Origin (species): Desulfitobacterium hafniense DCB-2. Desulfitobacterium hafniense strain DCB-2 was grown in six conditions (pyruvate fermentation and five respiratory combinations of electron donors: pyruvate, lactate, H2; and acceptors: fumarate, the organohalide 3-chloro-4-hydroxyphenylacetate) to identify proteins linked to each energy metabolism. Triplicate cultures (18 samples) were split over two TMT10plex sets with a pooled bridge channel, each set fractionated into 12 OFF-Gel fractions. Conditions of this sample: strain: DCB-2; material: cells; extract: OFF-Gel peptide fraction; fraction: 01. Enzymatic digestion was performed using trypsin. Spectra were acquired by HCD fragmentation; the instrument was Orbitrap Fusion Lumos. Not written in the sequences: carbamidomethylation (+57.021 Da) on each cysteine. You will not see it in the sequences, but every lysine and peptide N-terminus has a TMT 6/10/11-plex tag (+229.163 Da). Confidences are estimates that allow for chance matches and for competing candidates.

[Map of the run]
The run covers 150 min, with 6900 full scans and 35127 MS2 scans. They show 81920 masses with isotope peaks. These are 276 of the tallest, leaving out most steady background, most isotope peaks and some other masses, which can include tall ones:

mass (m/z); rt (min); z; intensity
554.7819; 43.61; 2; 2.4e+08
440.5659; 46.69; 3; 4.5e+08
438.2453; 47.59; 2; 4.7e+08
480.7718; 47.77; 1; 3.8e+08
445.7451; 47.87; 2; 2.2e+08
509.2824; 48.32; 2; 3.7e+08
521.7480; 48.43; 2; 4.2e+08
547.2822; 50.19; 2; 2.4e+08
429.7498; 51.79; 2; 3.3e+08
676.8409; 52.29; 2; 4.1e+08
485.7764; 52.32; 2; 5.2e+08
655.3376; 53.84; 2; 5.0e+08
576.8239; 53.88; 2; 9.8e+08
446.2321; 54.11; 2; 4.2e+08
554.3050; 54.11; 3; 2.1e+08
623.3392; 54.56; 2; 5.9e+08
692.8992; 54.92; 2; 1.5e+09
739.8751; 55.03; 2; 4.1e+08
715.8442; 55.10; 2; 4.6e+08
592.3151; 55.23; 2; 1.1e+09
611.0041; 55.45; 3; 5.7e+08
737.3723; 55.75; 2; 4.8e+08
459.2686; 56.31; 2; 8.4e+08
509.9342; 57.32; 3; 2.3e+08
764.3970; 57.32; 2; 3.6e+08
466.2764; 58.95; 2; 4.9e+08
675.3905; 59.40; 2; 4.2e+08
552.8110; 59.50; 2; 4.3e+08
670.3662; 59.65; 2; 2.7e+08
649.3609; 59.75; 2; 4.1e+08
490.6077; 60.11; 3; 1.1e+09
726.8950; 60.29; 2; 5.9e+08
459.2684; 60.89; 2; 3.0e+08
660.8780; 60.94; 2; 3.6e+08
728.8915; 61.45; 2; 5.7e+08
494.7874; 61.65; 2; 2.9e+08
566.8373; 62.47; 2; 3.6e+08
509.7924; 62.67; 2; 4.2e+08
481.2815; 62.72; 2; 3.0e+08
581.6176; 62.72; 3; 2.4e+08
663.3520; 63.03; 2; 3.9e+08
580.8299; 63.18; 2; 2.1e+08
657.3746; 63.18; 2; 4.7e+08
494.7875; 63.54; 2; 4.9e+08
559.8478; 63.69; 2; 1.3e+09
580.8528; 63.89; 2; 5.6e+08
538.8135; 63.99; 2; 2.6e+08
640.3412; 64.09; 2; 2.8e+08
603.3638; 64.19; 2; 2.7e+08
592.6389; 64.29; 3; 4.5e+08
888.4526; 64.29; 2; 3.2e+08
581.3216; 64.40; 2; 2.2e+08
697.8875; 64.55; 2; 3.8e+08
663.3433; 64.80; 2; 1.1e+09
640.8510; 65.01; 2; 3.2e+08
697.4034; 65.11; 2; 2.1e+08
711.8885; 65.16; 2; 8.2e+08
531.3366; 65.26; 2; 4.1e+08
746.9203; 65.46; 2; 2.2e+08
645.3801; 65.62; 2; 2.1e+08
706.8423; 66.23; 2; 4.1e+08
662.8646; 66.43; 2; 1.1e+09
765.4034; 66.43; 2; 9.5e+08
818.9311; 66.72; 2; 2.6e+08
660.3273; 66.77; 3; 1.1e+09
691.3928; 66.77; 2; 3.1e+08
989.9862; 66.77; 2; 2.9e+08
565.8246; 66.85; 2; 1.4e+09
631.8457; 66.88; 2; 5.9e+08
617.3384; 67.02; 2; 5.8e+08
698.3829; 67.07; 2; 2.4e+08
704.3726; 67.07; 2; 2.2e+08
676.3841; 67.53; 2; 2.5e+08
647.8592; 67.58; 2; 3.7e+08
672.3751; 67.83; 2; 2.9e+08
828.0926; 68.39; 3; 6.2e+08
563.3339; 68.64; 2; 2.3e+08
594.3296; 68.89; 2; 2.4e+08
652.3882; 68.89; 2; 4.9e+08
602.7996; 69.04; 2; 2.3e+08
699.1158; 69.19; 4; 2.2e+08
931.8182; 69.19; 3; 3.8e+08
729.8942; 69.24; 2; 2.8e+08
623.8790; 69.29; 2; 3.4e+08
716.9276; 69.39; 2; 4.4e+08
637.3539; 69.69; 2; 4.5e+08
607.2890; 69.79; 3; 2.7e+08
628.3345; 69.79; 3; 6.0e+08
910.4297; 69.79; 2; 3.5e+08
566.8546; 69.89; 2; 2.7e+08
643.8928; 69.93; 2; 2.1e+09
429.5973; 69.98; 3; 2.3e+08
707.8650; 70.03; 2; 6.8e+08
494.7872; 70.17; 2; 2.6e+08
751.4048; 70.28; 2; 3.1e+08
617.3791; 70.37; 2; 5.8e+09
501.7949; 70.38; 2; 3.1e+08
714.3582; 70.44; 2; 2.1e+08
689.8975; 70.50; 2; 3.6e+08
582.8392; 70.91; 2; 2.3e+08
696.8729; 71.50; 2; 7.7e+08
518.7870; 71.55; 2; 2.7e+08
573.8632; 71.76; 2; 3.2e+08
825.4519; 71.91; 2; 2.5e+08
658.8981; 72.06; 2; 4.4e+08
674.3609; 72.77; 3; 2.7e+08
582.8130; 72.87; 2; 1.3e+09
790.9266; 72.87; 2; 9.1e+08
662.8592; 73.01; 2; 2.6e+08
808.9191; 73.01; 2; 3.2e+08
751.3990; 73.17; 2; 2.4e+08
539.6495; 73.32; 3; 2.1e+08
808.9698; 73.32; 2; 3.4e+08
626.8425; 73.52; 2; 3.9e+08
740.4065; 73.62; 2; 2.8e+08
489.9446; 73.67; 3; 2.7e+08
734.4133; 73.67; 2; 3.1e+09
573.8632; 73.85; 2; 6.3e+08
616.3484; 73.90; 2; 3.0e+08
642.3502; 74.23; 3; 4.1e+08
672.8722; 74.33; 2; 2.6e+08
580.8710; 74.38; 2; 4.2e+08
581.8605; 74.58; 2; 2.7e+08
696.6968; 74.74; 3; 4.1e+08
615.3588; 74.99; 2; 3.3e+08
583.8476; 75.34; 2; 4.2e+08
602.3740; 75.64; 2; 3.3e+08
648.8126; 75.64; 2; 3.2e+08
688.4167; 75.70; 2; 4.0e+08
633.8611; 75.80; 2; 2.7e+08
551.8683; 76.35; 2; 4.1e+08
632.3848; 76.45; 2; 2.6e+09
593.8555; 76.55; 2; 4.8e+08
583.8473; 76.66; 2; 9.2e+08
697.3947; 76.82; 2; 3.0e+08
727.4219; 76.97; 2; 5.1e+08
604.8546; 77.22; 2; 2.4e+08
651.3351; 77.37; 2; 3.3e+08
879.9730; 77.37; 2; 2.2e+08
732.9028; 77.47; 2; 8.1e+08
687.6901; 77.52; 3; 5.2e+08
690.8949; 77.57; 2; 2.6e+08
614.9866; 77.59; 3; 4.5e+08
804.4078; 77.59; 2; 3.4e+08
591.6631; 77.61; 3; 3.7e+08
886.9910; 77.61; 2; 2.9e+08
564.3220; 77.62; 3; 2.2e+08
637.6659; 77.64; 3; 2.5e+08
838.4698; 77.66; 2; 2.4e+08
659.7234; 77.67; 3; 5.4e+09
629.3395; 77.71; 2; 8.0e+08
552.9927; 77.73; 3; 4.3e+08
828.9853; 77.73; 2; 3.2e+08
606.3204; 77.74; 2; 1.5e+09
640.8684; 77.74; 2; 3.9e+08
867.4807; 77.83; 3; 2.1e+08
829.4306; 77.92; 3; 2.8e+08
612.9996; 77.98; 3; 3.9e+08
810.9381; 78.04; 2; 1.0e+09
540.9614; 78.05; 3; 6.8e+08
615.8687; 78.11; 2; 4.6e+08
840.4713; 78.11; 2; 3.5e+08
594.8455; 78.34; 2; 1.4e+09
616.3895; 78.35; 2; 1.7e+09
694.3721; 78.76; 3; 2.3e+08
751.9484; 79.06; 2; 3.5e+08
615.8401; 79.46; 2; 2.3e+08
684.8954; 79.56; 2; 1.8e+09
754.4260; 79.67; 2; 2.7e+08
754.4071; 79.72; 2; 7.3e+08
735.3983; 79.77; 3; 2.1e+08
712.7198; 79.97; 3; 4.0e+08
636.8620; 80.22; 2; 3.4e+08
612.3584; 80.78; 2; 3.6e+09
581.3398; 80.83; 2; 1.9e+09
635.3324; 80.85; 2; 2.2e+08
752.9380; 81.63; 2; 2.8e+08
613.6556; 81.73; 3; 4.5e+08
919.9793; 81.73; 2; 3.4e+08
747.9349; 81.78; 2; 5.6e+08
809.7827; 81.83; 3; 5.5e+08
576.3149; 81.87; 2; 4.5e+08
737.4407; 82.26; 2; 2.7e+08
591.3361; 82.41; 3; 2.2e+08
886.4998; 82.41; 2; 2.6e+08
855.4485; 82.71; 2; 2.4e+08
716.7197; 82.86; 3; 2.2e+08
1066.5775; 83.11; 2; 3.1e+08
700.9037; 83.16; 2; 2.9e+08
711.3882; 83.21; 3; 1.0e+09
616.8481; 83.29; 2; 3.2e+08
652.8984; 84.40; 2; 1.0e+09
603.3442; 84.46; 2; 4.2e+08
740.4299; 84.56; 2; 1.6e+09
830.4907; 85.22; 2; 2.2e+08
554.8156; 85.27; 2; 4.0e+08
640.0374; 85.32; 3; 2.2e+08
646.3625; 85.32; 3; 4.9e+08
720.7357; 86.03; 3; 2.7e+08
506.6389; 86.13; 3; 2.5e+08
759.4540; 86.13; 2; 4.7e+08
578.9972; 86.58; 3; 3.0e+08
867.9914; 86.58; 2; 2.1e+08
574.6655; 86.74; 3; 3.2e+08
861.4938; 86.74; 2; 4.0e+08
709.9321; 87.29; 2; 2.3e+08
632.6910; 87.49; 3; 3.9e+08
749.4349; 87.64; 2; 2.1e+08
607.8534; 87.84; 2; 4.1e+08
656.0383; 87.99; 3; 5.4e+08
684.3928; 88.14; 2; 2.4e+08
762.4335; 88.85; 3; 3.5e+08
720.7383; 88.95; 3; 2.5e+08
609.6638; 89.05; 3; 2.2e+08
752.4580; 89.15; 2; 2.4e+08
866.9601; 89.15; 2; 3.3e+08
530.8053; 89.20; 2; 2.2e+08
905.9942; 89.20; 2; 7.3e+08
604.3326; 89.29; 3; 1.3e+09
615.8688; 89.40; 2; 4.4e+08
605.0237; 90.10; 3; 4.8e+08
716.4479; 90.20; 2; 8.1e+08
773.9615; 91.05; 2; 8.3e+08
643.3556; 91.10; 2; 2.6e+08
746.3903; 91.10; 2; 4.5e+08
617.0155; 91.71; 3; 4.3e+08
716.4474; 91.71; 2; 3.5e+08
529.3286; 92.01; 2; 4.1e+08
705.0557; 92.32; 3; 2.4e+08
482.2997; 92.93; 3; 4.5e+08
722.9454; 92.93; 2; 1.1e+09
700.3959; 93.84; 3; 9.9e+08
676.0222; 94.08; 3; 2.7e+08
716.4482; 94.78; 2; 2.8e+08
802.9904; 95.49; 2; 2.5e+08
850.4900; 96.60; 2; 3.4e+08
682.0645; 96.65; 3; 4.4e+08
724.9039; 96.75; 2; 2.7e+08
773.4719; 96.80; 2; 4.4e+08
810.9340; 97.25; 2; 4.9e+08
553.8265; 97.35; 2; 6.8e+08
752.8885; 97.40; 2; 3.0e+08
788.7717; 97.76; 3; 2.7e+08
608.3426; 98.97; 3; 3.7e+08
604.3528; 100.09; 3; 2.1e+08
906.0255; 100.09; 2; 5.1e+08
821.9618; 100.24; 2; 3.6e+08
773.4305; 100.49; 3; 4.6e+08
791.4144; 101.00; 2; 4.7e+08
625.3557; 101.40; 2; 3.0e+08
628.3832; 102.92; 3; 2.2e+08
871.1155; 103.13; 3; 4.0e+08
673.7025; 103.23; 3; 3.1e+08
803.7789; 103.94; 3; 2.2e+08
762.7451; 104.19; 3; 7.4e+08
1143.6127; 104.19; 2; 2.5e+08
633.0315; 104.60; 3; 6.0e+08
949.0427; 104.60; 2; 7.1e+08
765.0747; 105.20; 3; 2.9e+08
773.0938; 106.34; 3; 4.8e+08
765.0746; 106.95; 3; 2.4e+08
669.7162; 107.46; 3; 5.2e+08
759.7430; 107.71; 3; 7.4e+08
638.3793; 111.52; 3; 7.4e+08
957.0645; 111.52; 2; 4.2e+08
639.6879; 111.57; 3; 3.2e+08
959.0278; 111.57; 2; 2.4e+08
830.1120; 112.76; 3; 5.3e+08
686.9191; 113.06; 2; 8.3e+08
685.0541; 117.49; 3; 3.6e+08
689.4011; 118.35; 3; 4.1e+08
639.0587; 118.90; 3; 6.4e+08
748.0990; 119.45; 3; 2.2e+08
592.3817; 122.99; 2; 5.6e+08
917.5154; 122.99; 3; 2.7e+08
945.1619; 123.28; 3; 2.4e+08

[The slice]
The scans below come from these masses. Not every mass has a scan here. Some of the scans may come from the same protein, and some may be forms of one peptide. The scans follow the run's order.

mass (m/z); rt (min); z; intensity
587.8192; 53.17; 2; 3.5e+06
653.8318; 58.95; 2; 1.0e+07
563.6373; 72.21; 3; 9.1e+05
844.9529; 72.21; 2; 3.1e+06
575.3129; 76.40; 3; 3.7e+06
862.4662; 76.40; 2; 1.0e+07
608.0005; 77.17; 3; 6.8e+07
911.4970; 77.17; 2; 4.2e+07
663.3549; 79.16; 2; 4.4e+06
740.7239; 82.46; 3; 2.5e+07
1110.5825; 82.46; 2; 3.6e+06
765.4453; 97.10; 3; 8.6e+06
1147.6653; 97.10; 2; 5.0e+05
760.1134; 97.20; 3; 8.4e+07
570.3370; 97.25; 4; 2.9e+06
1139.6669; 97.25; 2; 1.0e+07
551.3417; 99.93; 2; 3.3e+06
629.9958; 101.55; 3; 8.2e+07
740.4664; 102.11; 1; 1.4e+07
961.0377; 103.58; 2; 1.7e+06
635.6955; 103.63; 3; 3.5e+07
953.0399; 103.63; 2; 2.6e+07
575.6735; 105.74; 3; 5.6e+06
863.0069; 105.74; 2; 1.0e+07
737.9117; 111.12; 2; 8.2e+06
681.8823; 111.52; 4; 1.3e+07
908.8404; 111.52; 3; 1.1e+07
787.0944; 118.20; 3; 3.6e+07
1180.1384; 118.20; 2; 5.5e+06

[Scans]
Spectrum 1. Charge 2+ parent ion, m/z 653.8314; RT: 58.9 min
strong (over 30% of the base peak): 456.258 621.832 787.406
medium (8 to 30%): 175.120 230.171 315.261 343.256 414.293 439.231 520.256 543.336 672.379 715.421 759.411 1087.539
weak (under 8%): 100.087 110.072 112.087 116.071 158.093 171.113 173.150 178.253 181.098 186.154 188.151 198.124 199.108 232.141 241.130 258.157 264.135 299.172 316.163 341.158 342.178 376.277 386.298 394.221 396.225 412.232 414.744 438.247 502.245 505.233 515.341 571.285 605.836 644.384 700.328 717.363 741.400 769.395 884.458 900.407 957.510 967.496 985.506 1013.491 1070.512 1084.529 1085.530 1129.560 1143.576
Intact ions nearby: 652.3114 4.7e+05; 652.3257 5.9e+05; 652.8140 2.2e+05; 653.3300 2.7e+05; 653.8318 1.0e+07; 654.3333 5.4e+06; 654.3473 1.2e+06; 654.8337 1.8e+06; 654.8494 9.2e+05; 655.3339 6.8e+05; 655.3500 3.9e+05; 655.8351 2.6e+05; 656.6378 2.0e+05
Plausible peptides:
#1 LAEEDPTM[Oxidation]R (99%)
Peak annotations: 175.120: y(1) | 520.256: y(4) | 343.256: b(1) | 414.293: b(2) | 543.336: b(3) | 672.379: b(4) | 787.406: b(5) | 884.458: b(6) | 985.506: b(7) | 158.093: y(1)-NH3 | 258.157: y(2)-CH4SO | 456.258: y(4)-CH4SO | 502.245: y(4)-H2O | 571.285: y(5)-CH4SO | 700.328: y(6)-CH4SO | 900.407: y(8)-CH4SO | 769.395: b(5)-H2O | 967.496: b(7)-H2O | 315.261: a(1) | 386.298: a(2) | 515.341: a(3) | 644.384: a(4) | 759.411: a(5) | 957.510: a(7) | 621.832: precursor-CH4SO²⁺ | 112.087: immonium R-NH3 | 230.171: whole tag

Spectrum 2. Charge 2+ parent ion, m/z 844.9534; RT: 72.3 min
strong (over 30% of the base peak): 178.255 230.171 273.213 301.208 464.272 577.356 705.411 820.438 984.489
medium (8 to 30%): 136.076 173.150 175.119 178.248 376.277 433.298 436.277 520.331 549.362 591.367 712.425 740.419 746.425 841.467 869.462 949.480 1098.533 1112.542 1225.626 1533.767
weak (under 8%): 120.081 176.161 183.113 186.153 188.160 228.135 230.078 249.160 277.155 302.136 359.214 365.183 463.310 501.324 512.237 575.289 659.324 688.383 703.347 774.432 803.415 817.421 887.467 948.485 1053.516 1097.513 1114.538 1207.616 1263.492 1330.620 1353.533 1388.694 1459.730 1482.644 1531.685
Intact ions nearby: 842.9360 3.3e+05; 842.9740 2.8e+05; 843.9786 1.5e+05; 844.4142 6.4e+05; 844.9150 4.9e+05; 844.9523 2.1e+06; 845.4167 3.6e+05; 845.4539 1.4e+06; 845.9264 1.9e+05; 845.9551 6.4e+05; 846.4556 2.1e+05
Plausible peptides:
#1 AYIYEN[Deamidated]NASGK (99%)
Peak annotations: 376.277: y(1) | 433.298: y(2) | 520.331: y(3) | 591.367: y(4) | 705.411: y(5) | 820.438: y(6) | 949.480: y(7) | 1112.542: y(8) | 1225.626: y(9) | 1388.694: y(10) | 301.208: b(1) | 464.272: b(2) | 577.356: b(3) | 740.419: b(4) | 869.462: b(5) | 984.489: b(6) | 1098.533: b(7) | 688.383: y(5)-NH3 | 803.415: y(6)-NH3 | 1207.616: y(9)-H2O | 273.213: a(1) | 436.277: a(2) | 549.362: a(3) | 712.425: a(4) | 841.467: a(5) | 230.078: int. N[Deamidated]N | 249.160: int. YI-CO | 277.155: int. YI | 136.076: immonium Y | 230.171: whole tag

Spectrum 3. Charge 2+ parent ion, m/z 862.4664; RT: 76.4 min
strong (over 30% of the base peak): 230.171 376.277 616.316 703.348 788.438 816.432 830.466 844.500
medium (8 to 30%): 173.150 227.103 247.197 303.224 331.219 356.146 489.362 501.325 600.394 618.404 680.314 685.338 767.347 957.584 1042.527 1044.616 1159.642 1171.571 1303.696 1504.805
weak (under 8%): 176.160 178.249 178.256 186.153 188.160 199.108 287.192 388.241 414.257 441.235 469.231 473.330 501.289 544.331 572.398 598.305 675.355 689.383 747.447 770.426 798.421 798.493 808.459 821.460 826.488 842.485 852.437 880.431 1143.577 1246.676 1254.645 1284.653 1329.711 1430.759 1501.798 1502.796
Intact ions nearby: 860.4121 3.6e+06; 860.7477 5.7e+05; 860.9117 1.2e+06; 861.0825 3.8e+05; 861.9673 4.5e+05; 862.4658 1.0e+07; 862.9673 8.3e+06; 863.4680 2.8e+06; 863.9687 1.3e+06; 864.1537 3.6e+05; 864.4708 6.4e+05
Plausible peptides:
#1 TM[Oxidation]SDSLPEEIK (99%)
Peak annotations: 376.277: y(1) | 489.362: y(2) | 618.404: y(3) | 747.447: y(4) | 844.500: y(5) | 957.584: y(6) | 1044.616: y(7) | 1159.642: y(8) | 1246.676: y(9) | 331.219: b(1) | 680.314: b(4) | 767.347: b(5) | 880.431: b(6) | 600.394: y(3)-H2O | 826.488: y(5)-H2O | 1329.711: y(10)-CH4SO | 414.257: b(2)-CH4SO | 501.289: b(3)-CH4SO | 616.316: b(4)-CH4SO | 703.348: b(5)-CH4SO | 816.432: b(6)-CH4SO | 1042.527: b(8)-CH4SO | 1171.571: b(9)-CH4SO | 1284.653: b(10)-CH4SO | 303.224: a(1) | 852.437: a(6) | 830.466: precursor-CH4SO²⁺ | 356.146: int. PEE | 469.231: int. LPEE | 230.171: whole tag

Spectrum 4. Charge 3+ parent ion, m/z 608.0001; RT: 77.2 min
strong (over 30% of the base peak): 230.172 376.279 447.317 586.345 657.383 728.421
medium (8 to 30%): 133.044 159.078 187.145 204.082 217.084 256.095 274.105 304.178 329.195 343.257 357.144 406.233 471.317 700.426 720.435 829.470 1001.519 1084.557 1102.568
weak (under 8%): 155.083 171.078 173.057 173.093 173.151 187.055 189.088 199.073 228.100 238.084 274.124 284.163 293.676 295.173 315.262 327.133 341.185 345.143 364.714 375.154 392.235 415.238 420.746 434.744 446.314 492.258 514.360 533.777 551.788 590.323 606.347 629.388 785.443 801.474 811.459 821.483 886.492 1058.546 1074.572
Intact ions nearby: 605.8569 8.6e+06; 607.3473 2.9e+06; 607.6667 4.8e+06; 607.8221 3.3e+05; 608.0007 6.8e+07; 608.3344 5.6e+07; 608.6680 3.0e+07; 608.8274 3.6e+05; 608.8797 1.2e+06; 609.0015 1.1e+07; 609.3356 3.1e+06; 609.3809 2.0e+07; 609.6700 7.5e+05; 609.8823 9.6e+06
Plausible peptides:
#1 LQDAATGDTLCAK (99%)
Peak annotations: 376.279: y(1) | 447.317: y(2) | 304.178: y(3)²⁺ | 720.435: y(4) | 821.483: y(5) | 343.257: b(1) | 471.317: b(2) | 586.345: b(3) | 657.383: b(4) | 728.421: b(5) | 829.470: b(6) | 886.492: b(7) | 1001.519: b(8) | 1102.568: b(9) | 590.323: y(3)-NH3 | 811.459: b(6)-H2O | 1084.557: b(9)-H2O | 315.262: a(1) | 629.388: a(4) | 700.426: a(5) | 801.474: a(6) | 1074.572: a(9) | 155.083: int. AT-H2O | 159.078: int. TG | 173.057: int. GD | 173.093: int. AT | 189.088: int. DT-CO | 199.073: int. DT-H2O | 217.084: int. DT | 256.095: int. TGD-H2O | 274.105: int. TGD | 274.124: int. LC | 345.143: int. ATGD | 375.154: int. TGDT | 133.044: immonium C(cam) | 230.172: whole tag

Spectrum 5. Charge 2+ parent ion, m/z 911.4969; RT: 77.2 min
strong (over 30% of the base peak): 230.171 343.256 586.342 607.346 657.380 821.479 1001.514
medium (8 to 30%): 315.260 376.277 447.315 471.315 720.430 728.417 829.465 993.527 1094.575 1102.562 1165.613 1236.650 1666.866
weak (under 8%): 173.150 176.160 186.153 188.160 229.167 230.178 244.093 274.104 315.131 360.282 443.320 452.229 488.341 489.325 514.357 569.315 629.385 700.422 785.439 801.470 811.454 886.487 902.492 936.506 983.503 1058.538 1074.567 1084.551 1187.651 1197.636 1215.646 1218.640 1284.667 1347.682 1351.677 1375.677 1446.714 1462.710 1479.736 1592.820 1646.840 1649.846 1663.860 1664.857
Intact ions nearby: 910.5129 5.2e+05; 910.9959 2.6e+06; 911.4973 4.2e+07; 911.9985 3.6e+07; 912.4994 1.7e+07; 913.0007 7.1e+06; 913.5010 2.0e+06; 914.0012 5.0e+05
Same neutral mass as scan 4, at another charge and at about the same time. Recurring here: scan 4's b(6), b(7), b(8), b(9), y(1), y(2), y(4) and y(5).
Plausible peptides:
#1 LQDAATGDTLCAK (99%)
Peak annotations: 376.277: y(1) | 447.315: y(2) | 607.346: y(3) | 720.430: y(4) | 821.479: y(5) | 936.506: y(6) | 993.527: y(7) | 1094.575: y(8) | 1165.613: y(9) | 1236.650: y(10) | 1351.677: y(11) | 1479.736: y(12) | 343.256: b(1) | 471.315: b(2) | 586.342: b(3) | 657.380: b(4) | 728.417: b(5) | 829.465: b(6) | 886.487: b(7) | 1001.514: b(8) | 1102.562: b(9) | 1215.646: b(10) | 1375.677: b(11) | 1446.714: b(12) | 1218.640: y(10)-H2O | 1462.710: y(12)-NH3 | 569.315: b(3)-NH3 | 811.454: b(6)-H2O | 983.503: b(8)-H2O | 1084.551: b(9)-H2O | 1197.636: b(10)-H2O | 315.260: a(1) | 443.320: a(2) | 629.385: a(4) | 700.422: a(5) | 801.470: a(6) | 1074.567: a(9) | 1187.651: a(10) | 1347.682: a(11) | 902.492: precursor-H2O²⁺ | 244.093: int. QD | 274.104: int. TGD | 315.131: int. QDA | 230.171: whole tag

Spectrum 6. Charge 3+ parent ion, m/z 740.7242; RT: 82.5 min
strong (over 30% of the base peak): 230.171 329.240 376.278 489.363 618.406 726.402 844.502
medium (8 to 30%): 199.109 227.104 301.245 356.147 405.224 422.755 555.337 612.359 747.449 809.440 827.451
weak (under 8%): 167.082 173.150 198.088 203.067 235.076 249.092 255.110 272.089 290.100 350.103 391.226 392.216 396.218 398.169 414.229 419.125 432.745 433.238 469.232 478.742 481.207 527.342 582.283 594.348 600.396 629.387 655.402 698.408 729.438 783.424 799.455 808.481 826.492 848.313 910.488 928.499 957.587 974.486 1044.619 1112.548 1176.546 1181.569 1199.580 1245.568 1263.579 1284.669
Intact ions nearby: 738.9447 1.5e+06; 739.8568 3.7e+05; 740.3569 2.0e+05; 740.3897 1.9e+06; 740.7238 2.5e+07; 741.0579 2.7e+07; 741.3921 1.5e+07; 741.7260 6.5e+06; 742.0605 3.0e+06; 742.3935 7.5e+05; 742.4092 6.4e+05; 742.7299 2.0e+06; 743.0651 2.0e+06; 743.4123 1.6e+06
Against scan 3, the neutral mass is about 496.23 Da heavier. Recurring here: that scan's y(1), y(2), y(3), y(4), y(5), y(6) and y(7). Moved by the same mass: scan 3's b(1) to 827.451 (b(6) here), b(4) to 1176.546 (b(9) here), b(5) to 1263.579 (b(10) here).
Plausible peptides:
#1 VPEGNTM[Oxidation]SDSLPEEIK (99%)
Peak annotations: 376.278: y(1) | 489.363: y(2) | 618.406: y(3) | 747.449: y(4) | 844.502: y(5) | 422.755: y(5)²⁺ | 957.587: y(6) | 1044.619: y(7) | 329.240: b(1) | 555.337: b(3) | 612.359: b(4) | 726.402: b(5) | 827.451: b(6) | 974.486: b(7) | 1176.546: b(9) | 1263.579: b(10) | 600.396: y(3)-H2O | 729.438: y(4)-H2O | 826.492: y(5)-H2O | 594.348: b(4)-H2O | 809.440: b(6)-H2O | 910.488: b(7)-CH4SO | 1112.548: b(9)-CH4SO | 1199.580: b(10)-CH4SO | 1245.568: b(10)-H2O | 301.245: a(1) | 527.342: a(3) | 698.408: a(5) | 799.455: a(6) | 199.109: int. PE-CO | 203.067: int. SD | 227.104: int. PE | 235.076: int. M[Oxidation]S | 249.092: int. TM[Oxidation] | 272.089: int. SDS-H2O | 290.100: int. SDS | 350.103: int. M[Oxidation]SD | 356.147: int. PEE | 398.169: int. PEGN | 469.232: int. LPEE | 230.171: whole tag

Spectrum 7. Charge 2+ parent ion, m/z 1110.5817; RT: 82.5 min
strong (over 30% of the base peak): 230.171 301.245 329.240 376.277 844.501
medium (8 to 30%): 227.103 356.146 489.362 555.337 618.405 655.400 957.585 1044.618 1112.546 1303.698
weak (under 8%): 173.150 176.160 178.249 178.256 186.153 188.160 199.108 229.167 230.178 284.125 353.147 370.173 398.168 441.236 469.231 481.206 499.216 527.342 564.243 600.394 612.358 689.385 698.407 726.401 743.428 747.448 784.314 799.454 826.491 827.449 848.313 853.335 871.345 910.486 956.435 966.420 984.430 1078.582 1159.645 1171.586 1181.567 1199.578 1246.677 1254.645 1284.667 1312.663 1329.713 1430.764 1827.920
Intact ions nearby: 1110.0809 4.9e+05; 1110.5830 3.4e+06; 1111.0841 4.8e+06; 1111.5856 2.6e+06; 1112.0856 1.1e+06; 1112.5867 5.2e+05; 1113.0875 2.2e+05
The same neutral mass as scan 6, at another charge and at about the same time. Shared peaks include that scan's b(6), y(1), y(2), y(3), y(4), y(5), y(6) and y(7).
Plausible peptides:
#1 VPEGNTM[Oxidation]SDSLPEEIK (99%)
Peak annotations: 376.277: y(1) | 489.362: y(2) | 618.405: y(3) | 747.448: y(4) | 844.501: y(5) | 957.585: y(6) | 1044.618: y(7) | 1159.645: y(8) | 1246.677: y(9) | 329.240: b(1) | 555.337: b(3) | 612.358: b(4) | 726.401: b(5) | 827.449: b(6) | 600.394: y(3)-H2O | 826.491: y(5)-H2O | 1329.713: y(10)-CH4SO | 1430.764: y(11)-CH4SO | 1827.920: y(15)-CH4SO | 910.486: b(7)-CH4SO | 1112.546: b(9)-CH4SO | 1199.578: b(10)-CH4SO | 1312.663: b(11)-CH4SO | 301.245: a(1) | 527.342: a(3) | 698.407: a(5) | 799.454: a(6) | 1078.582: precursor-CH4SO²⁺ | 199.108: int. PE-CO | 227.103: int. PE | 284.125: int. PEG | 356.146: int. PEE | 398.168: int. PEGN | 469.231: int. LPEE | 499.216: int. PEGNT | 230.171: whole tag

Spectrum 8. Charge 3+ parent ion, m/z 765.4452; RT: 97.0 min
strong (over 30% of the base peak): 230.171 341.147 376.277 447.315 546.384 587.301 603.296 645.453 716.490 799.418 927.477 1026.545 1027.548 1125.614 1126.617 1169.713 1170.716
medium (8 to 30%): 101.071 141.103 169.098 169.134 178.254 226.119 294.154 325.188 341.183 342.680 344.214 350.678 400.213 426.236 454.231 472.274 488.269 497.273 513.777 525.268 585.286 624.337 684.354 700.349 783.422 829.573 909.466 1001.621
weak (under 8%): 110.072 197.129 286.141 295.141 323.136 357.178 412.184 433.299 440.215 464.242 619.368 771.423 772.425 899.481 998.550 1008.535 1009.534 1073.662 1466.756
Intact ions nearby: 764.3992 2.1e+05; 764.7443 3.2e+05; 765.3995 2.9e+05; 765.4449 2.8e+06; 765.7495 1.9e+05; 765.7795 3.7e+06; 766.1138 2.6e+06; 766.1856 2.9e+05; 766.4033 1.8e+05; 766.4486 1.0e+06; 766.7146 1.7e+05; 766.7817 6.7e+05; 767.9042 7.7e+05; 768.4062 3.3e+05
Plausible peptides:
#1 NQDP[Oxidation]VQVVPAGDIAVVAK (70%)
Peak annotations: 376.277: y(1) | 447.315: y(2) | 546.384: y(3) | 645.453: y(4) | 716.490: y(5) | 829.573: y(6) | 1001.621: y(8) | 1169.713: y(10) | 344.214: b(1) | 472.274: b(2) | 587.301: b(3) | 700.349: b(4) | 799.418: b(5) | 927.477: b(6) | 1026.545: b(7) | 1125.614: b(8) | 909.466: b(6)-H2O | 1008.535: b(7)-H2O | 771.423: a(5) | 899.481: a(6) | 998.550: a(7) | 141.103: int. PA-CO | 169.098: int. PA | 169.134: int. VP-CO | 197.129: int. VP | 226.119: int. PAG | 286.141: int. GDI | 325.188: int. VPAG | 341.147: int. PAGD | 341.183: int. P[Oxidation]VQ | 357.178: int. AGDI | 454.231: int. PAGDI | 525.268: int. PAGDIA | 101.071: immonium Q | 230.171: whole tag | 1009.534: b(7)-H2O 13C | 1027.548: b(7) 13C | 1126.617: b(8) 13C | 1170.716: y(10) 13C

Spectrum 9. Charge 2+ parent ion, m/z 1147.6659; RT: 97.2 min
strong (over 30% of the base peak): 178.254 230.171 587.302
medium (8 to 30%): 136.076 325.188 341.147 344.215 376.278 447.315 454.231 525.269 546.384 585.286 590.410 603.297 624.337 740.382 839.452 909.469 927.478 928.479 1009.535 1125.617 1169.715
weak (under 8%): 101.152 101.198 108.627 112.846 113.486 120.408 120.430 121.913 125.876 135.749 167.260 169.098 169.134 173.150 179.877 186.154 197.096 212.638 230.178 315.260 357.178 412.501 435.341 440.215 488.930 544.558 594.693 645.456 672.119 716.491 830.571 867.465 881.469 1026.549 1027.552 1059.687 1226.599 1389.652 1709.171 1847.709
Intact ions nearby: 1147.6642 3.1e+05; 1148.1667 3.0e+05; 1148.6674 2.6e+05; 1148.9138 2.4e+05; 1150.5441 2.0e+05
Plausible peptides:
#1 NQDP[Oxidation]VQVVPAGDIAVVAK (65%)
Peak annotations: 376.278: y(1) | 447.315: y(2) | 546.384: y(3) | 645.456: y(4) | 716.491: y(5) | 1169.715: y(10) | 344.215: b(1) | 587.302: b(3) | 927.478: b(6) | 1026.549: b(7) | 1125.617: b(8) | 909.469: b(6)-H2O | 325.188: int. VPAG | 341.147: int. PAGD | 357.178: int. AGDI | 454.231: int. PAGDI | 525.269: int. PAGDIA | 230.171: whole tag | 1027.552: b(7) 13C

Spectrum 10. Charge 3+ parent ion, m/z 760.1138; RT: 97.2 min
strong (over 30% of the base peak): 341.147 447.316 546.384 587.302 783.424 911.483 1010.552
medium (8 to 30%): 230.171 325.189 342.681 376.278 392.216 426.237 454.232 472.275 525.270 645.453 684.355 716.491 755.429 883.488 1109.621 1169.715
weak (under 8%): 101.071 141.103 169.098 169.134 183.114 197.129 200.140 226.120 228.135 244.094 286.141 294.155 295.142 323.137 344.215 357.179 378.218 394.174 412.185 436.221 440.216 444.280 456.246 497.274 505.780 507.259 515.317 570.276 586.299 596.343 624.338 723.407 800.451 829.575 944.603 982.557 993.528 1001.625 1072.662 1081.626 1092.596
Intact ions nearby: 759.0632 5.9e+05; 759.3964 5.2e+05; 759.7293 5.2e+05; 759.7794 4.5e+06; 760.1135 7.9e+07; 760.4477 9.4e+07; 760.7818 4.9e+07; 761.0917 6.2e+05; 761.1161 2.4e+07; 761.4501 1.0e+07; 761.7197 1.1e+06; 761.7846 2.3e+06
Plausible peptides:
#1 NQDPVQVVPAGDIAVVAK (99%)
Peak annotations: 376.278: y(1) | 447.316: y(2) | 546.384: y(3) | 645.453: y(4) | 716.491: y(5) | 829.575: y(6) | 944.603: y(7) | 1001.625: y(8) | 1072.662: y(9) | 1169.715: y(10) | 344.215: b(1) | 472.275: b(2) | 587.302: b(3) | 684.355: b(4) | 783.424: b(5) | 911.483: b(6) | 1010.552: b(7) | 1109.621: b(8) | 570.276: b(3)-NH3 | 993.528: b(7)-NH3 | 1092.596: b(8)-NH3 | 444.280: a(2) | 755.429: a(5) | 883.488: a(6) | 982.557: a(7) | 1081.626: a(8) | 141.103: int. PA-CO | 169.098: int. PA | 169.134: int. PV-CO | 197.129: int. PV | 200.140: int. VQ-CO | 226.120: int. PAG | 228.135: int. VQ | 244.094: int. QD | 286.141: int. GDI | 325.189: int. PVQ | 341.147: int. QDP | 357.179: int. AGDI | 440.216: int. QDPV | 454.232: int. PAGDI | 525.270: int. PAGDIA | 101.071: immonium Q | 230.171: whole tag

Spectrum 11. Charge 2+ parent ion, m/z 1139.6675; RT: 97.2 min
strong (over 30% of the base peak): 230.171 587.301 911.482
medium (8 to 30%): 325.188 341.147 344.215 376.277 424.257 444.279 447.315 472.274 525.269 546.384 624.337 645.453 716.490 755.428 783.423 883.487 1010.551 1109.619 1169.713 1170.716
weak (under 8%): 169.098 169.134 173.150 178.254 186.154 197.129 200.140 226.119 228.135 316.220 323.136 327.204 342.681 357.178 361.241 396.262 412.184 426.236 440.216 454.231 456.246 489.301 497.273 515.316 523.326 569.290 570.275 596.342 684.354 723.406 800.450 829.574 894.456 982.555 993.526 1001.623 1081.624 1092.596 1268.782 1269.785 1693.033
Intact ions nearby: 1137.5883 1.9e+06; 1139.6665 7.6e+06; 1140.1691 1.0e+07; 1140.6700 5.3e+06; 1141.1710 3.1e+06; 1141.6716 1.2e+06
Same neutral mass as scan 10, at another charge and at about the same time. Recurring here: scan 10's y(1), y(2), y(3), y(4), y(5), y(6), y(8) and y(10).
Plausible peptides:
#1 NQDPVQVVPAGDIAVVAK (99%)
Peak annotations: 376.277: y(1) | 447.315: y(2) | 546.384: y(3) | 645.453: y(4) | 716.490: y(5) | 829.574: y(6) | 1001.623: y(8) | 1169.713: y(10) | 1268.782: y(11) | 344.215: b(1) | 472.274: b(2) | 587.301: b(3) | 684.354: b(4) | 783.423: b(5) | 911.482: b(6) | 1010.551: b(7) | 1109.619: b(8) | 569.290: b(3)-H2O | 570.275: b(3)-NH3 | 894.456: b(6)-NH3 | 993.526: b(7)-NH3 | 1092.596: b(8)-NH3 | 316.220: a(1) | 444.279: a(2) | 755.428: a(5) | 883.487: a(6) | 982.555: a(7) | 1081.624: a(8) | 169.098: int. PA | 169.134: int. PV-CO | 197.129: int. PV | 200.140: int. VQ-CO | 226.119: int. PAG | 228.135: int. VQ | 325.188: int. PVQ | 327.204: int. VQV | 341.147: int. QDP | 357.178: int. AGDI | 424.257: int. PVQV | 440.216: int. QDPV | 454.231: int. PAGDI | 523.326: int. PVQVV | 525.269: int. PAGDIA | 230.171: whole tag | 1170.716: y(10) 13C | 1269.785: y(11) 13C

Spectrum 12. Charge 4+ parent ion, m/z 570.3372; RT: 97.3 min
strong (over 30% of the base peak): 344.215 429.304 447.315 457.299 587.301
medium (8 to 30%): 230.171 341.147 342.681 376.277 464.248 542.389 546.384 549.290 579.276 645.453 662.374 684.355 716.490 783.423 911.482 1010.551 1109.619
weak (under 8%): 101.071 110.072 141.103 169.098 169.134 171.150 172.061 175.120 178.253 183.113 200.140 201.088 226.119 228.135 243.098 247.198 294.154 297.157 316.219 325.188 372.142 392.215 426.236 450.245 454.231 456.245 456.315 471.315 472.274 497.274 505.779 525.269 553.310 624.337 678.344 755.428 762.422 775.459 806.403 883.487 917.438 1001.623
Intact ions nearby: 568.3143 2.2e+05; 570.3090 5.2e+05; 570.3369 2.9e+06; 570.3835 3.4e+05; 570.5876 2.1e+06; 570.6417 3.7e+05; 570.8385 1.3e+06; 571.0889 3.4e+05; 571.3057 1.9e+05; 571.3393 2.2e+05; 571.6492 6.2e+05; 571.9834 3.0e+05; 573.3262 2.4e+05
The same neutral mass as scan 10, at another charge and at about the same time. The peaks in common include that scan's b(7), b(8), y(1), y(2), y(3), y(4), y(5) and y(8).
Plausible peptides:
#1 NQDPVQVVPAGDIAVVAK (99%)
Peak annotations: 376.277: y(1) | 447.315: y(2) | 546.384: y(3) | 645.453: y(4) | 716.490: y(5) | 1001.623: y(8) | 344.215: b(1) | 472.274: b(2) | 587.301: b(3) | 684.355: b(4) | 783.423: b(5) | 911.482: b(6) | 1010.551: b(7) | 1109.619: b(8) | 429.304: y(2)-H2O | 316.219: a(1) | 755.428: a(5) | 883.487: a(6) | 141.103: int. PA-CO | 169.098: int. PA | 200.140: int. VQ-CO | 226.119: int. PAG | 228.135: int. VQ | 325.188: int. PVQ | 341.147: int. QDP | 454.231: int. PAGDI | 525.269: int. PAGDIA | 101.071: immonium Q | 230.171: whole tag

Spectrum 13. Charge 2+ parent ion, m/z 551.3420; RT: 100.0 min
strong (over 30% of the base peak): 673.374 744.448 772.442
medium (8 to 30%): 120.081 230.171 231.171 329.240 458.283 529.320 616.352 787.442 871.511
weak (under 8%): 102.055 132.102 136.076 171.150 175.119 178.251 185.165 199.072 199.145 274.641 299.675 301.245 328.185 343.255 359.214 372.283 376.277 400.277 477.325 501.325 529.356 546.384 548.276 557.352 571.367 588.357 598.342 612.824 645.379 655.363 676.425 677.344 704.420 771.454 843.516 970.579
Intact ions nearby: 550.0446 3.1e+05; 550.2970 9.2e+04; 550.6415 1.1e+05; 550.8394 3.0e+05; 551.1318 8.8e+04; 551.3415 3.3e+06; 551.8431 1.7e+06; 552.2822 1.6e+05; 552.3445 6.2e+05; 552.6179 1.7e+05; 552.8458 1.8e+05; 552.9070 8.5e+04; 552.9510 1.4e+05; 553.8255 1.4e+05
Plausible peptides:
#1 VAESGVVVL (99%)
Peak annotations: 132.102: y(1) | 231.171: y(2) | 329.240: b(1) | 400.277: b(2) | 529.320: b(3) | 616.352: b(4) | 673.374: b(5) | 772.442: b(6) | 871.511: b(7) | 970.579: b(8) | 598.342: b(4)-H2O | 655.363: b(5)-H2O | 301.245: a(1) | 372.283: a(2) | 501.325: a(3) | 588.357: a(4) | 645.379: a(5) | 744.448: a(6) | 843.516: a(7) | 171.150: int. VV-CO | 199.145: int. VV | 102.055: immonium E | 230.171: whole tag

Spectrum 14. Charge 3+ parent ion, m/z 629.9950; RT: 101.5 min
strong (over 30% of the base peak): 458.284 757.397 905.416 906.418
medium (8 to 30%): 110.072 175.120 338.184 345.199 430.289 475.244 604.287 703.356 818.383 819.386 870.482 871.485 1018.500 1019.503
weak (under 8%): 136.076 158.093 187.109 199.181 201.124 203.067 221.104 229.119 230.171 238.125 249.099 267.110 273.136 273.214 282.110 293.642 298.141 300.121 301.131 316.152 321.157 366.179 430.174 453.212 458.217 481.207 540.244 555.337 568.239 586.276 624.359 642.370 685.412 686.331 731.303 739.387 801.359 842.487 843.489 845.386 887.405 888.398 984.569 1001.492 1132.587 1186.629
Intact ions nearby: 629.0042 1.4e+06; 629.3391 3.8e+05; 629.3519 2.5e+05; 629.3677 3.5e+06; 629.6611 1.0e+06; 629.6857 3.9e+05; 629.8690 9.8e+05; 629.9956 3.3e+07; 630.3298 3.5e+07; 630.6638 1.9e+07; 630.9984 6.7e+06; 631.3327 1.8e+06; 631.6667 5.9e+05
Plausible peptides:
#1 DIPSDLLSDVEHYR (99%)
Peak annotations: 175.120: y(1) | 338.184: y(2) | 475.244: y(3) | 238.125: y(3)²⁺ | 604.287: y(4) | 703.356: y(5) | 818.383: y(6) | 905.416: y(7) | 453.212: y(7)²⁺ | 1018.500: y(8) | 345.199: b(1) | 458.284: b(2) | 555.337: b(3) | 642.370: b(4) | 757.397: b(5) | 870.482: b(6) | 158.093: y(1)-NH3 | 321.157: y(2)-NH3 | 458.217: y(3)-NH3 | 586.276: y(4)-H2O | 293.642: y(4)-H2O²⁺ | 686.331: y(5)-NH3 | 801.359: y(6)-NH3 | 887.405: y(7)-H2O | 624.359: b(4)-H2O | 739.387: b(5)-H2O | 430.289: a(2) | 842.487: a(6) | 201.124: int. LS | 203.067: int. SD | 229.119: int. DL | 249.099: int. EH-H2O | 267.110: int. EH | 273.136: int. HY-CO | 282.110: int. PSD-H2O | 298.141: int. SDL-H2O | 300.121: int. PSD | 301.131: int. HY | 316.152: int. SDL | 366.179: int. VEH | 430.174: int. EHY | 481.207: int. DVEH | 110.072: immonium H | 136.076: immonium Y | 230.171: whole tag | 819.386: y(6) 13C | 843.489: a(6) 13C | 871.485: b(6) 13C

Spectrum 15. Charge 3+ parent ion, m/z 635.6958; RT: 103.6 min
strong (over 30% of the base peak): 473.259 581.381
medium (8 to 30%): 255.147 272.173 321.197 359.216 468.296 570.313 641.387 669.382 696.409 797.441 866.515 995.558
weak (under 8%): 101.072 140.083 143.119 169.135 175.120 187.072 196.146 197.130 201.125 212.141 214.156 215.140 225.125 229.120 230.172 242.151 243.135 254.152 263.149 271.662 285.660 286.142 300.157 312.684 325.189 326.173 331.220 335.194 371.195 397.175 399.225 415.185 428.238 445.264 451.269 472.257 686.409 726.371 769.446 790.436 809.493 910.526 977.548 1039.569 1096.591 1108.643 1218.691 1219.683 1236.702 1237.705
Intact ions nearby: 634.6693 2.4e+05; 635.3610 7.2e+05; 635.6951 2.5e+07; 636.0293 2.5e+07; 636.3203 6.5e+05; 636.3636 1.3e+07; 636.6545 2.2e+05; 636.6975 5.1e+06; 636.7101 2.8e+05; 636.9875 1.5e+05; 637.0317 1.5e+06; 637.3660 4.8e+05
Plausible peptides:
#1 ENPVQLEGIDLPVPR (99%)
Peak annotations: 175.120: y(1) | 272.173: y(2) | 468.296: y(4) | 581.381: y(5) | 696.409: y(6) | 809.493: y(7) | 866.515: y(8) | 995.558: y(9) | 1108.643: y(10) | 1236.702: y(11) | 359.216: b(1) | 473.259: b(2) | 570.313: b(3) | 669.382: b(4) | 797.441: b(5) | 910.526: b(6) | 1039.569: b(7) | 1096.591: b(8) | 255.147: y(2)-NH3 | 451.269: y(4)-NH3 | 977.548: y(9)-H2O | 1218.691: y(11)-H2O | 1219.683: y(11)-NH3 | 331.220: a(1) | 445.264: a(2) | 641.387: a(4) | 769.446: a(5) | 169.135: int. PV-CO | 187.072: int. EG | 197.130: int. PV | 201.125: int. ID-CO | 214.156: int. QL-CO | 215.140: int. LE-CO | 225.125: int. LE-H2O | 229.120: int. ID | 242.151: int. QL | 243.135: int. LE | 286.142: int. GID | 300.157: int. LEG | 325.189: int. PVQ | 326.173: int. DLP | 371.195: int. QLE | 399.225: int. GIDL | 415.185: int. EGID | 101.072: immonium Q | 230.172: whole tag | 1237.705: y(11) 13C

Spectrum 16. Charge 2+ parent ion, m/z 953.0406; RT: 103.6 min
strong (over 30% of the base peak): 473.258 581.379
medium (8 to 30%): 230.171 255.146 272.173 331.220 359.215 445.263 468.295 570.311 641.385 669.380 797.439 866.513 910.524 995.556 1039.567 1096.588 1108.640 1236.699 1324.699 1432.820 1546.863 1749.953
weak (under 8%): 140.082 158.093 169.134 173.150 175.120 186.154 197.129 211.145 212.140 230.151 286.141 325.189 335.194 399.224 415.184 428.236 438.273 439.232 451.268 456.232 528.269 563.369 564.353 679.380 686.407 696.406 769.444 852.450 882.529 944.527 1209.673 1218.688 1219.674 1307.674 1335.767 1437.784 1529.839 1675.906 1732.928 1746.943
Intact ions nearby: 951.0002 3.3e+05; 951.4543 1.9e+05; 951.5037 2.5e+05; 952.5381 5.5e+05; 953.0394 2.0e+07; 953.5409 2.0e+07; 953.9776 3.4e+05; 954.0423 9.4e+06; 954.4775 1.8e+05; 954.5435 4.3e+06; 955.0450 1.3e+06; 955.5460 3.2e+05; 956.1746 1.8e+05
The same neutral mass as scan 15, at another charge and at about the same time. The peaks in common include that scan's y(2), y(4), y(5), y(6), y(8), y(9), y(10) and y(11).
Plausible peptides:
#1 ENPVQLEGIDLPVPR (99%)
Peak annotations: 175.120: y(1) | 272.173: y(2) | 468.295: y(4) | 581.379: y(5) | 696.406: y(6) | 866.513: y(8) | 995.556: y(9) | 1108.640: y(10) | 1236.699: y(11) | 1335.767: y(12) | 1432.820: y(13) | 1546.863: y(14) | 359.215: b(1) | 473.258: b(2) | 570.311: b(3) | 669.380: b(4) | 797.439: b(5) | 910.524: b(6) | 1039.567: b(7) | 1096.588: b(8) | 1209.673: b(9) | 1324.699: b(10) | 1437.784: b(11) | 158.093: y(1)-NH3 | 255.146: y(2)-NH3 | 451.268: y(4)-NH3 | 564.353: y(5)-NH3 | 679.380: y(6)-NH3 | 1218.688: y(11)-H2O | 1219.674: y(11)-NH3 | 1529.839: y(14)-NH3 | 456.232: b(2)-NH3 | 1307.674: b(10)-NH3 | 331.220: a(1) | 445.263: a(2) | 641.385: a(4) | 769.444: a(5) | 882.529: a(6) | 944.527: precursor-NH3²⁺ | 169.134: int. PV-CO | 197.129: int. PV | 211.145: int. LP | 286.141: int. GID | 325.189: int. PVQ | 399.224: int. GIDL | 415.184: int. EGID | 438.273: int. PVQL | 439.232: int. NPVQ | 230.171: whole tag

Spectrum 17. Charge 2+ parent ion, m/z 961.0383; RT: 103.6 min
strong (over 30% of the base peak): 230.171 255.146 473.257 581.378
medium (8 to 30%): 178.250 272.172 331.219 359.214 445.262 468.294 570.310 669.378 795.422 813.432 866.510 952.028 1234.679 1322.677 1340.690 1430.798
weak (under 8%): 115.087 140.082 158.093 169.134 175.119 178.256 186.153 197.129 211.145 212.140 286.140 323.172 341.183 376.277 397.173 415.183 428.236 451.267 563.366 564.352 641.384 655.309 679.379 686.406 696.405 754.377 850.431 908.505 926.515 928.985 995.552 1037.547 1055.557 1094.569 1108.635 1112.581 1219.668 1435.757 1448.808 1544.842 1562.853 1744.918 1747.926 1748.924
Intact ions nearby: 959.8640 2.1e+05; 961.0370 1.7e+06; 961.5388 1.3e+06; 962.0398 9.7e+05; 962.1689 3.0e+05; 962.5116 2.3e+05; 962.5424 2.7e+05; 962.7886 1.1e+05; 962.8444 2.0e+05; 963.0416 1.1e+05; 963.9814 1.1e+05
Plausible peptides: unidentified

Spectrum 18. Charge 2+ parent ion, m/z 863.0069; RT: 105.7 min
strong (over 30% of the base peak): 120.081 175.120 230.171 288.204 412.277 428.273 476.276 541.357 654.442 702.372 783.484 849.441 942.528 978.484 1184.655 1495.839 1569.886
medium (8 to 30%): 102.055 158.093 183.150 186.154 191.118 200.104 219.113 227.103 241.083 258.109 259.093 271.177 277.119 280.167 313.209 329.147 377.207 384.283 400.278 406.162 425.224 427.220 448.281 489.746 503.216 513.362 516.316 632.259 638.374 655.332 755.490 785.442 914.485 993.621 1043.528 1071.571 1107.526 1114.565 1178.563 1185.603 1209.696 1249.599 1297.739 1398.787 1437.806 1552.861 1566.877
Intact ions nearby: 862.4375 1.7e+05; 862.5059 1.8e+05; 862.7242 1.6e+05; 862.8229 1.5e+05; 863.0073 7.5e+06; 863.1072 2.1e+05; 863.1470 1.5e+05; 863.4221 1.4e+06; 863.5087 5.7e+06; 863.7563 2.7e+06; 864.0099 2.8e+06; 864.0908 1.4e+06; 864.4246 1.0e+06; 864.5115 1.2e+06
Plausible peptides:
#1 PTLLEPISEVEIR (99%)
Peak annotations: 175.120: y(1) | 288.204: y(2) | 516.316: y(4) | 942.528: y(8) | 1071.571: y(9) | 1184.655: y(10) | 1297.739: y(11) | 1398.787: y(12) | 428.273: b(2) | 541.357: b(3) | 654.442: b(4) | 783.484: b(5) | 993.621: b(7) | 1209.696: b(9) | 1437.806: b(11) | 158.093: y(1)-NH3 | 271.177: y(2)-NH3 | 400.278: a(2) | 513.362: a(3) | 755.490: a(5) | 427.220: int. EPIS | 655.332: int. PISEVE | 102.055: immonium E | 230.171: whole tag

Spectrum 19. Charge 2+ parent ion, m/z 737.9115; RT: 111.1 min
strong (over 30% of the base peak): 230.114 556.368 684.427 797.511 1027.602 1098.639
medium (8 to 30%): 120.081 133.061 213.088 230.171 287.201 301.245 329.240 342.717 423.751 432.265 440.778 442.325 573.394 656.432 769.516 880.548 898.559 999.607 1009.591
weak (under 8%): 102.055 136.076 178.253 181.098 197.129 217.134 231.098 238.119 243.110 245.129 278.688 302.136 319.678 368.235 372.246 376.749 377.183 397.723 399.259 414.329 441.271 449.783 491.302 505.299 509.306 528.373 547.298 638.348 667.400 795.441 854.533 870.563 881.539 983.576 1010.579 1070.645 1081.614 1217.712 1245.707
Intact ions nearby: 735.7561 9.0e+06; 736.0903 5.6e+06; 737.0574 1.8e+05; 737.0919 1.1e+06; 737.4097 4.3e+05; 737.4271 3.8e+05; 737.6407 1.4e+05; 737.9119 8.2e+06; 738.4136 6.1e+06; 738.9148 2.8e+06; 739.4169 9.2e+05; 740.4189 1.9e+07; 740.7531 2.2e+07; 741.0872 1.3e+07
Plausible peptides:
#1 VLNQLTEAFPN (99%)
Peak annotations: 133.061: y(1) | 230.114: y(2) | 377.183: y(3) | 329.240: b(1) | 442.325: b(2) | 556.368: b(3) | 684.427: b(4) | 797.511: b(5) | 898.559: b(6) | 1027.602: b(7) | 1098.639: b(8) | 1245.707: b(9) | 213.088: y(2)-NH3 | 667.400: b(4)-NH3 | 880.548: b(6)-H2O | 881.539: b(6)-NH3 | 1009.591: b(7)-H2O | 1010.579: b(7)-NH3 | 1081.614: b(8)-NH3 | 301.245: a(1) | 414.329: a(2) | 528.373: a(3) | 656.432: a(4) | 769.516: a(5) | 870.563: a(6) | 999.607: a(7) | 1070.645: a(8) | 1217.712: a(9) | 217.134: int. FP-CO | 231.098: int. TE | 243.110: int. NQ | 245.129: int. FP | 302.136: int. TEA | 102.055: immonium E | 120.081: immonium F | 230.171: whole tag

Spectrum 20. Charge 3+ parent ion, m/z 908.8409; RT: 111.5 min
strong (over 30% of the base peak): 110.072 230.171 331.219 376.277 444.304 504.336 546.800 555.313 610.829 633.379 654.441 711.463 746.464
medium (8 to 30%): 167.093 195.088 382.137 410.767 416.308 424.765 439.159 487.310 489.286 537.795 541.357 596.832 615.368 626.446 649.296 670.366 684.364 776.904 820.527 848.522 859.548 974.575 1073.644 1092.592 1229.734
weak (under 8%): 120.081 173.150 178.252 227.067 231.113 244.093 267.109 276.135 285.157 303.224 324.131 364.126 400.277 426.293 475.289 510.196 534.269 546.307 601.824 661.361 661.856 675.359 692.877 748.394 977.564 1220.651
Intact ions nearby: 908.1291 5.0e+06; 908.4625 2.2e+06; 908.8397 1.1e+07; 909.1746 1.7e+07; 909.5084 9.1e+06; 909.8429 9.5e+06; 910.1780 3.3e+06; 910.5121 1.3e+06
Plausible peptides:
#1 TLPIGHEDQFQGVVDIIEQK (99%)
Peak annotations: 376.277: y(1) | 504.336: y(2) | 633.379: y(3) | 746.464: y(4) | 859.548: y(5) | 974.575: y(6) | 1073.644: y(7) | 1229.734: y(9) | 615.368: y(9)²⁺ | 331.219: b(1) | 444.304: b(2) | 541.357: b(3) | 654.441: b(4) | 711.463: b(5) | 848.522: b(6) | 424.765: b(6)²⁺ | 977.564: b(7) | 489.286: b(7)²⁺ | 1092.592: b(8) | 546.800: b(8)²⁺ | 1220.651: b(9) | 610.829: b(9)²⁺ | 684.364: b(10)²⁺ | 748.394: b(11)²⁺ | 776.904: b(12)²⁺ | 487.310: y(2)-NH3 | 426.293: b(2)-H2O | 537.795: b(8)-H2O²⁺ | 601.824: b(9)-H2O²⁺ | 675.359: b(10)-H2O²⁺ | 303.224: a(1) | 416.308: a(2) | 626.446: a(4) | 820.527: a(6) | 167.093: int. GH-CO | 195.088: int. GH | 244.093: int. DQ | 267.109: int. HE | 276.135: int. QF | 285.157: int. QGV | 324.131: int. GHE | 364.126: int. HED-H2O | 382.137: int. HED | 439.159: int. GHED | 510.196: int. HEDQ | 534.269: int. PIGHE | 649.296: int. PIGHED | 110.072: immonium H | 120.081: immonium F | 230.171: whole tag

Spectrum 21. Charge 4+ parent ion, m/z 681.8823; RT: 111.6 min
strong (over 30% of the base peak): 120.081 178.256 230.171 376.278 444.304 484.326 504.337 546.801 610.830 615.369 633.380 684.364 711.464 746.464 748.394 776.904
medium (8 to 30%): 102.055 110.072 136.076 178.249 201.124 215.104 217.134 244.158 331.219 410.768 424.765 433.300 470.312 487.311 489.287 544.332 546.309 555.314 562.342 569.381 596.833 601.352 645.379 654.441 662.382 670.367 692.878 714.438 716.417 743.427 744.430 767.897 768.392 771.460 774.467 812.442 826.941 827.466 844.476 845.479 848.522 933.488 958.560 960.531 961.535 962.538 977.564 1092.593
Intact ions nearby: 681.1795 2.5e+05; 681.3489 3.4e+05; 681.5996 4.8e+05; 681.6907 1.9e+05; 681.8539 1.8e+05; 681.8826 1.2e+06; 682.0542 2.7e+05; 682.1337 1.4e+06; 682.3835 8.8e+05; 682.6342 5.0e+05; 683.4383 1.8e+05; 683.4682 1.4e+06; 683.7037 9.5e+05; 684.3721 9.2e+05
Same neutral mass as scan 20, at another charge and at about the same time. Shared peaks include scan 20's b(10)²⁺, b(11)²⁺, b(12)²⁺, y(1), y(2), y(3), y(4) and y(9)²⁺.
Plausible peptides:
#1 TLPIGHEDQFQGVVDIIEQK (99%)
Peak annotations: 376.278: y(1) | 504.337: y(2) | 633.380: y(3) | 746.464: y(4) | 615.369: y(9)²⁺ | 331.219: b(1) | 444.304: b(2) | 654.441: b(4) | 711.464: b(5) | 848.522: b(6) | 424.765: b(6)²⁺ | 977.564: b(7) | 489.287: b(7)²⁺ | 1092.593: b(8) | 546.801: b(8)²⁺ | 610.830: b(9)²⁺ | 684.364: b(10)²⁺ | 748.394: b(11)²⁺ | 776.904: b(12)²⁺ | 933.488: b(15)²⁺ | 487.311: y(2)-NH3 | 244.158: y(2)-NH3²⁺ | 767.897: b(12)-H2O²⁺ | 768.392: b(12)-NH3²⁺ | 215.104: int. VD | 102.055: immonium E | 110.072: immonium H | 120.081: immonium F | 230.171: whole tag

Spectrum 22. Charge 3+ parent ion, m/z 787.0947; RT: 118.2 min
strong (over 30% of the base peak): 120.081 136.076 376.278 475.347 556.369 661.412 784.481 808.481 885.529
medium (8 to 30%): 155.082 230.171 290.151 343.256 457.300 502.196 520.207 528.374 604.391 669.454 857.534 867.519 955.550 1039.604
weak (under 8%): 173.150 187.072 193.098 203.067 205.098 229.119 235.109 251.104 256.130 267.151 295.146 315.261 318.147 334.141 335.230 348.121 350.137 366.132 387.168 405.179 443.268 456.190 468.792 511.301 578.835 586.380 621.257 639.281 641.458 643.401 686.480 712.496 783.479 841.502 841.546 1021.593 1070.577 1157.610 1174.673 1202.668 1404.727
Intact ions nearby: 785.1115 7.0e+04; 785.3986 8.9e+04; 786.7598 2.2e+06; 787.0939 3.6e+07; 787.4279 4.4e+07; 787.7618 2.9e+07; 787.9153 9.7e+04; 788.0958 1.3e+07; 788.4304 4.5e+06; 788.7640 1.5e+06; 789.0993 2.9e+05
Plausible peptides:
#1 INVLDTPGYSDFFGEVK (99%)
Peak annotations: 376.278: y(1) | 475.347: y(2) | 604.391: y(3) | 661.412: y(4) | 808.481: y(5) | 955.550: y(6) | 1070.577: y(7) | 1157.610: y(8) | 343.256: b(1) | 457.300: b(2) | 556.369: b(3) | 669.454: b(4) | 784.481: b(5) | 885.529: b(6) | 1039.604: b(8) | 1202.668: b(9) | 1404.727: b(11) | 586.380: y(3)-H2O | 643.401: y(4)-H2O | 867.519: b(6)-H2O | 1021.593: b(8)-H2O | 315.261: a(1) | 528.374: a(3) | 641.458: a(4) | 857.534: a(6) | 1174.673: a(9) | 155.082: int. PG | 187.072: int. GE | 203.067: int. SD | 205.098: int. FG | 229.119: int. LD | 251.104: int. YS | 256.130: int. TPG | 267.151: int. FF-CO | 295.146: int. FF | 318.147: int. PGY | 334.141: int. FGE | 348.121: int. YSD-H2O | 350.137: int. SDF | 366.132: int. YSD | 405.179: int. PGYS | 520.207: int. PGYSD | 120.081: immonium F | 136.076: immonium Y | 230.171: whole tag

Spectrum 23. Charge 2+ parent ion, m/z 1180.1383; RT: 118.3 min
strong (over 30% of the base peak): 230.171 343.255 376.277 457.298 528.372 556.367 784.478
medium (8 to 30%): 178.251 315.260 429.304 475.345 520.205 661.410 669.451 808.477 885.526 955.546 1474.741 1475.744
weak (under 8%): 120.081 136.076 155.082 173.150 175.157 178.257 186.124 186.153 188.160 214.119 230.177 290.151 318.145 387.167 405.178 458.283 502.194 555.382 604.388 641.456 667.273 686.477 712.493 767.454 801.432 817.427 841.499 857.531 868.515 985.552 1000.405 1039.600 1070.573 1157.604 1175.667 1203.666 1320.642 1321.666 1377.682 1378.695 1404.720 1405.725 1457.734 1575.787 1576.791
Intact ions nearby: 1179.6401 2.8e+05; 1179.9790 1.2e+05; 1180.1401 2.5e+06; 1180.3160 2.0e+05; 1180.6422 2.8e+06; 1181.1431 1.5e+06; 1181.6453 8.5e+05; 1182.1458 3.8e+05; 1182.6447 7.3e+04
Same neutral mass as scan 22, at another charge and at about the same time. Shared peaks include that scan's y(1), y(2), y(3), y(4), y(5), y(6), y(7) and y(8).
Plausible peptides:
#1 INVLDTPGYSDFFGEVK (99%)
Peak annotations: 376.277: y(1) | 475.345: y(2) | 604.388: y(3) | 661.410: y(4) | 808.477: y(5) | 955.546: y(6) | 1070.573: y(7) | 1157.604: y(8) | 1377.682: y(10) | 1474.741: y(11) | 1575.787: y(12) | 343.255: b(1) | 457.298: b(2) | 556.367: b(3) | 669.451: b(4) | 784.478: b(5) | 885.526: b(6) | 1039.600: b(8) | 1404.720: b(11) | 767.454: b(5)-NH3 | 315.260: a(1) | 429.304: a(2) | 528.372: a(3) | 641.456: a(4) | 857.531: a(6) | 155.082: int. PG | 186.124: int. NV-CO | 214.119: int. NV | 318.145: int. PGY | 405.178: int. PGYS | 520.205: int. PGYSD | 667.273: int. PGYSDF | 120.081: immonium F | 136.076: immonium Y | 230.171: whole tag | 1378.695: y(10) 13C | 1405.725: b(11) 13C | 1475.744: y(11) 13C | 1576.791: y(12) 13C

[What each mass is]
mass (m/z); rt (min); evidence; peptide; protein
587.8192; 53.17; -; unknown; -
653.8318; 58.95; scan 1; LAEEDPTM[Oxidation]R; Elongation factor G (B8FYS2)
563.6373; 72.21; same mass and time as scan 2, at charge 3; AYIYEN[Deamidated]NASGK; Elongation factor G (B8FYS2)
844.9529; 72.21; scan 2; AYIYEN[Deamidated]NASGK; Elongation factor G (B8FYS2)
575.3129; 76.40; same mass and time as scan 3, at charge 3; TM[Oxidation]SDSLPEEIK; Elongation factor G (B8FYS2)
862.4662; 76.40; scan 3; TM[Oxidation]SDSLPEEIK; Elongation factor G (B8FYS2)
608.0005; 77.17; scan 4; LQDAATGDTLCAK; Elongation factor G (B8FYS2)
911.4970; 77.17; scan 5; LQDAATGDTLCAK; Elongation factor G (B8FYS2)
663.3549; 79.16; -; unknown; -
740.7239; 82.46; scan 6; VPEGNTM[Oxidation]SDSLPEEIK; Elongation factor G (B8FYS2)
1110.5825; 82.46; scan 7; VPEGNTM[Oxidation]SDSLPEEIK; Elongation factor G (B8FYS2)
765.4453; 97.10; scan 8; NQDP[Oxidation]VQVVPAGDIAVVAK (uncertain); Elongation factor G (B8FYS2), if the peptide is right
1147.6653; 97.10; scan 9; NQDP[Oxidation]VQVVPAGDIAVVAK (uncertain); Elongation factor G (B8FYS2), if the peptide is right
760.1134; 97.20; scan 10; NQDPVQVVPAGDIAVVAK; Elongation factor G (B8FYS2)
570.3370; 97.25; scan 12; NQDPVQVVPAGDIAVVAK; Elongation factor G (B8FYS2)
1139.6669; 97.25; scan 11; NQDPVQVVPAGDIAVVAK; Elongation factor G (B8FYS2)
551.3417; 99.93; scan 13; VAESGVVVL; Elongation factor G (B8FYS2)
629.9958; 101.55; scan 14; DIPSDLLSDVEHYR; Elongation factor G (B8FYS2)
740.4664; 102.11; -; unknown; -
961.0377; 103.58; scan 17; unknown; -
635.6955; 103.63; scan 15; ENPVQLEGIDLPVPR; Elongation factor G (B8FYS2)
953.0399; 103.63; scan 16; ENPVQLEGIDLPVPR; Elongation factor G (B8FYS2)
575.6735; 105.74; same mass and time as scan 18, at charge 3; PTLLEPISEVEIR; Elongation factor G (B8FYS2)
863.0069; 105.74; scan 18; PTLLEPISEVEIR; Elongation factor G (B8FYS2)
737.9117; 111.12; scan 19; VLNQLTEAFPN; Elongation factor G (B8FYS2)
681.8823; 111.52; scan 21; TLPIGHEDQFQGVVDIIEQK; Elongation factor G (B8FYS2)
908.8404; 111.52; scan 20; TLPIGHEDQFQGVVDIIEQK; Elongation factor G (B8FYS2)
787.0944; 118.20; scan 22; INVLDTPGYSDFFGEVK; Elongation factor G (B8FYS2)
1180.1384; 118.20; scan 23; INVLDTPGYSDFFGEVK; Elongation factor G (B8FYS2)

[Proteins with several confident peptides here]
- Scans 1, 2, 3, 4, 5, 6, 7, 10, 11, 12, 13, 14, 15, 16, 18, 19, 20, 21, 22 and 23: 13 peptides of Elongation factor G (Dhaf_2972, B8FYS2). These scans cover residues 42-57, 76-92, 97-105, 146-156, 163-193, 198-211, 340-385, 408-416 and 575-587 of its 673 residues. Scans 8 and 9 may belong here too.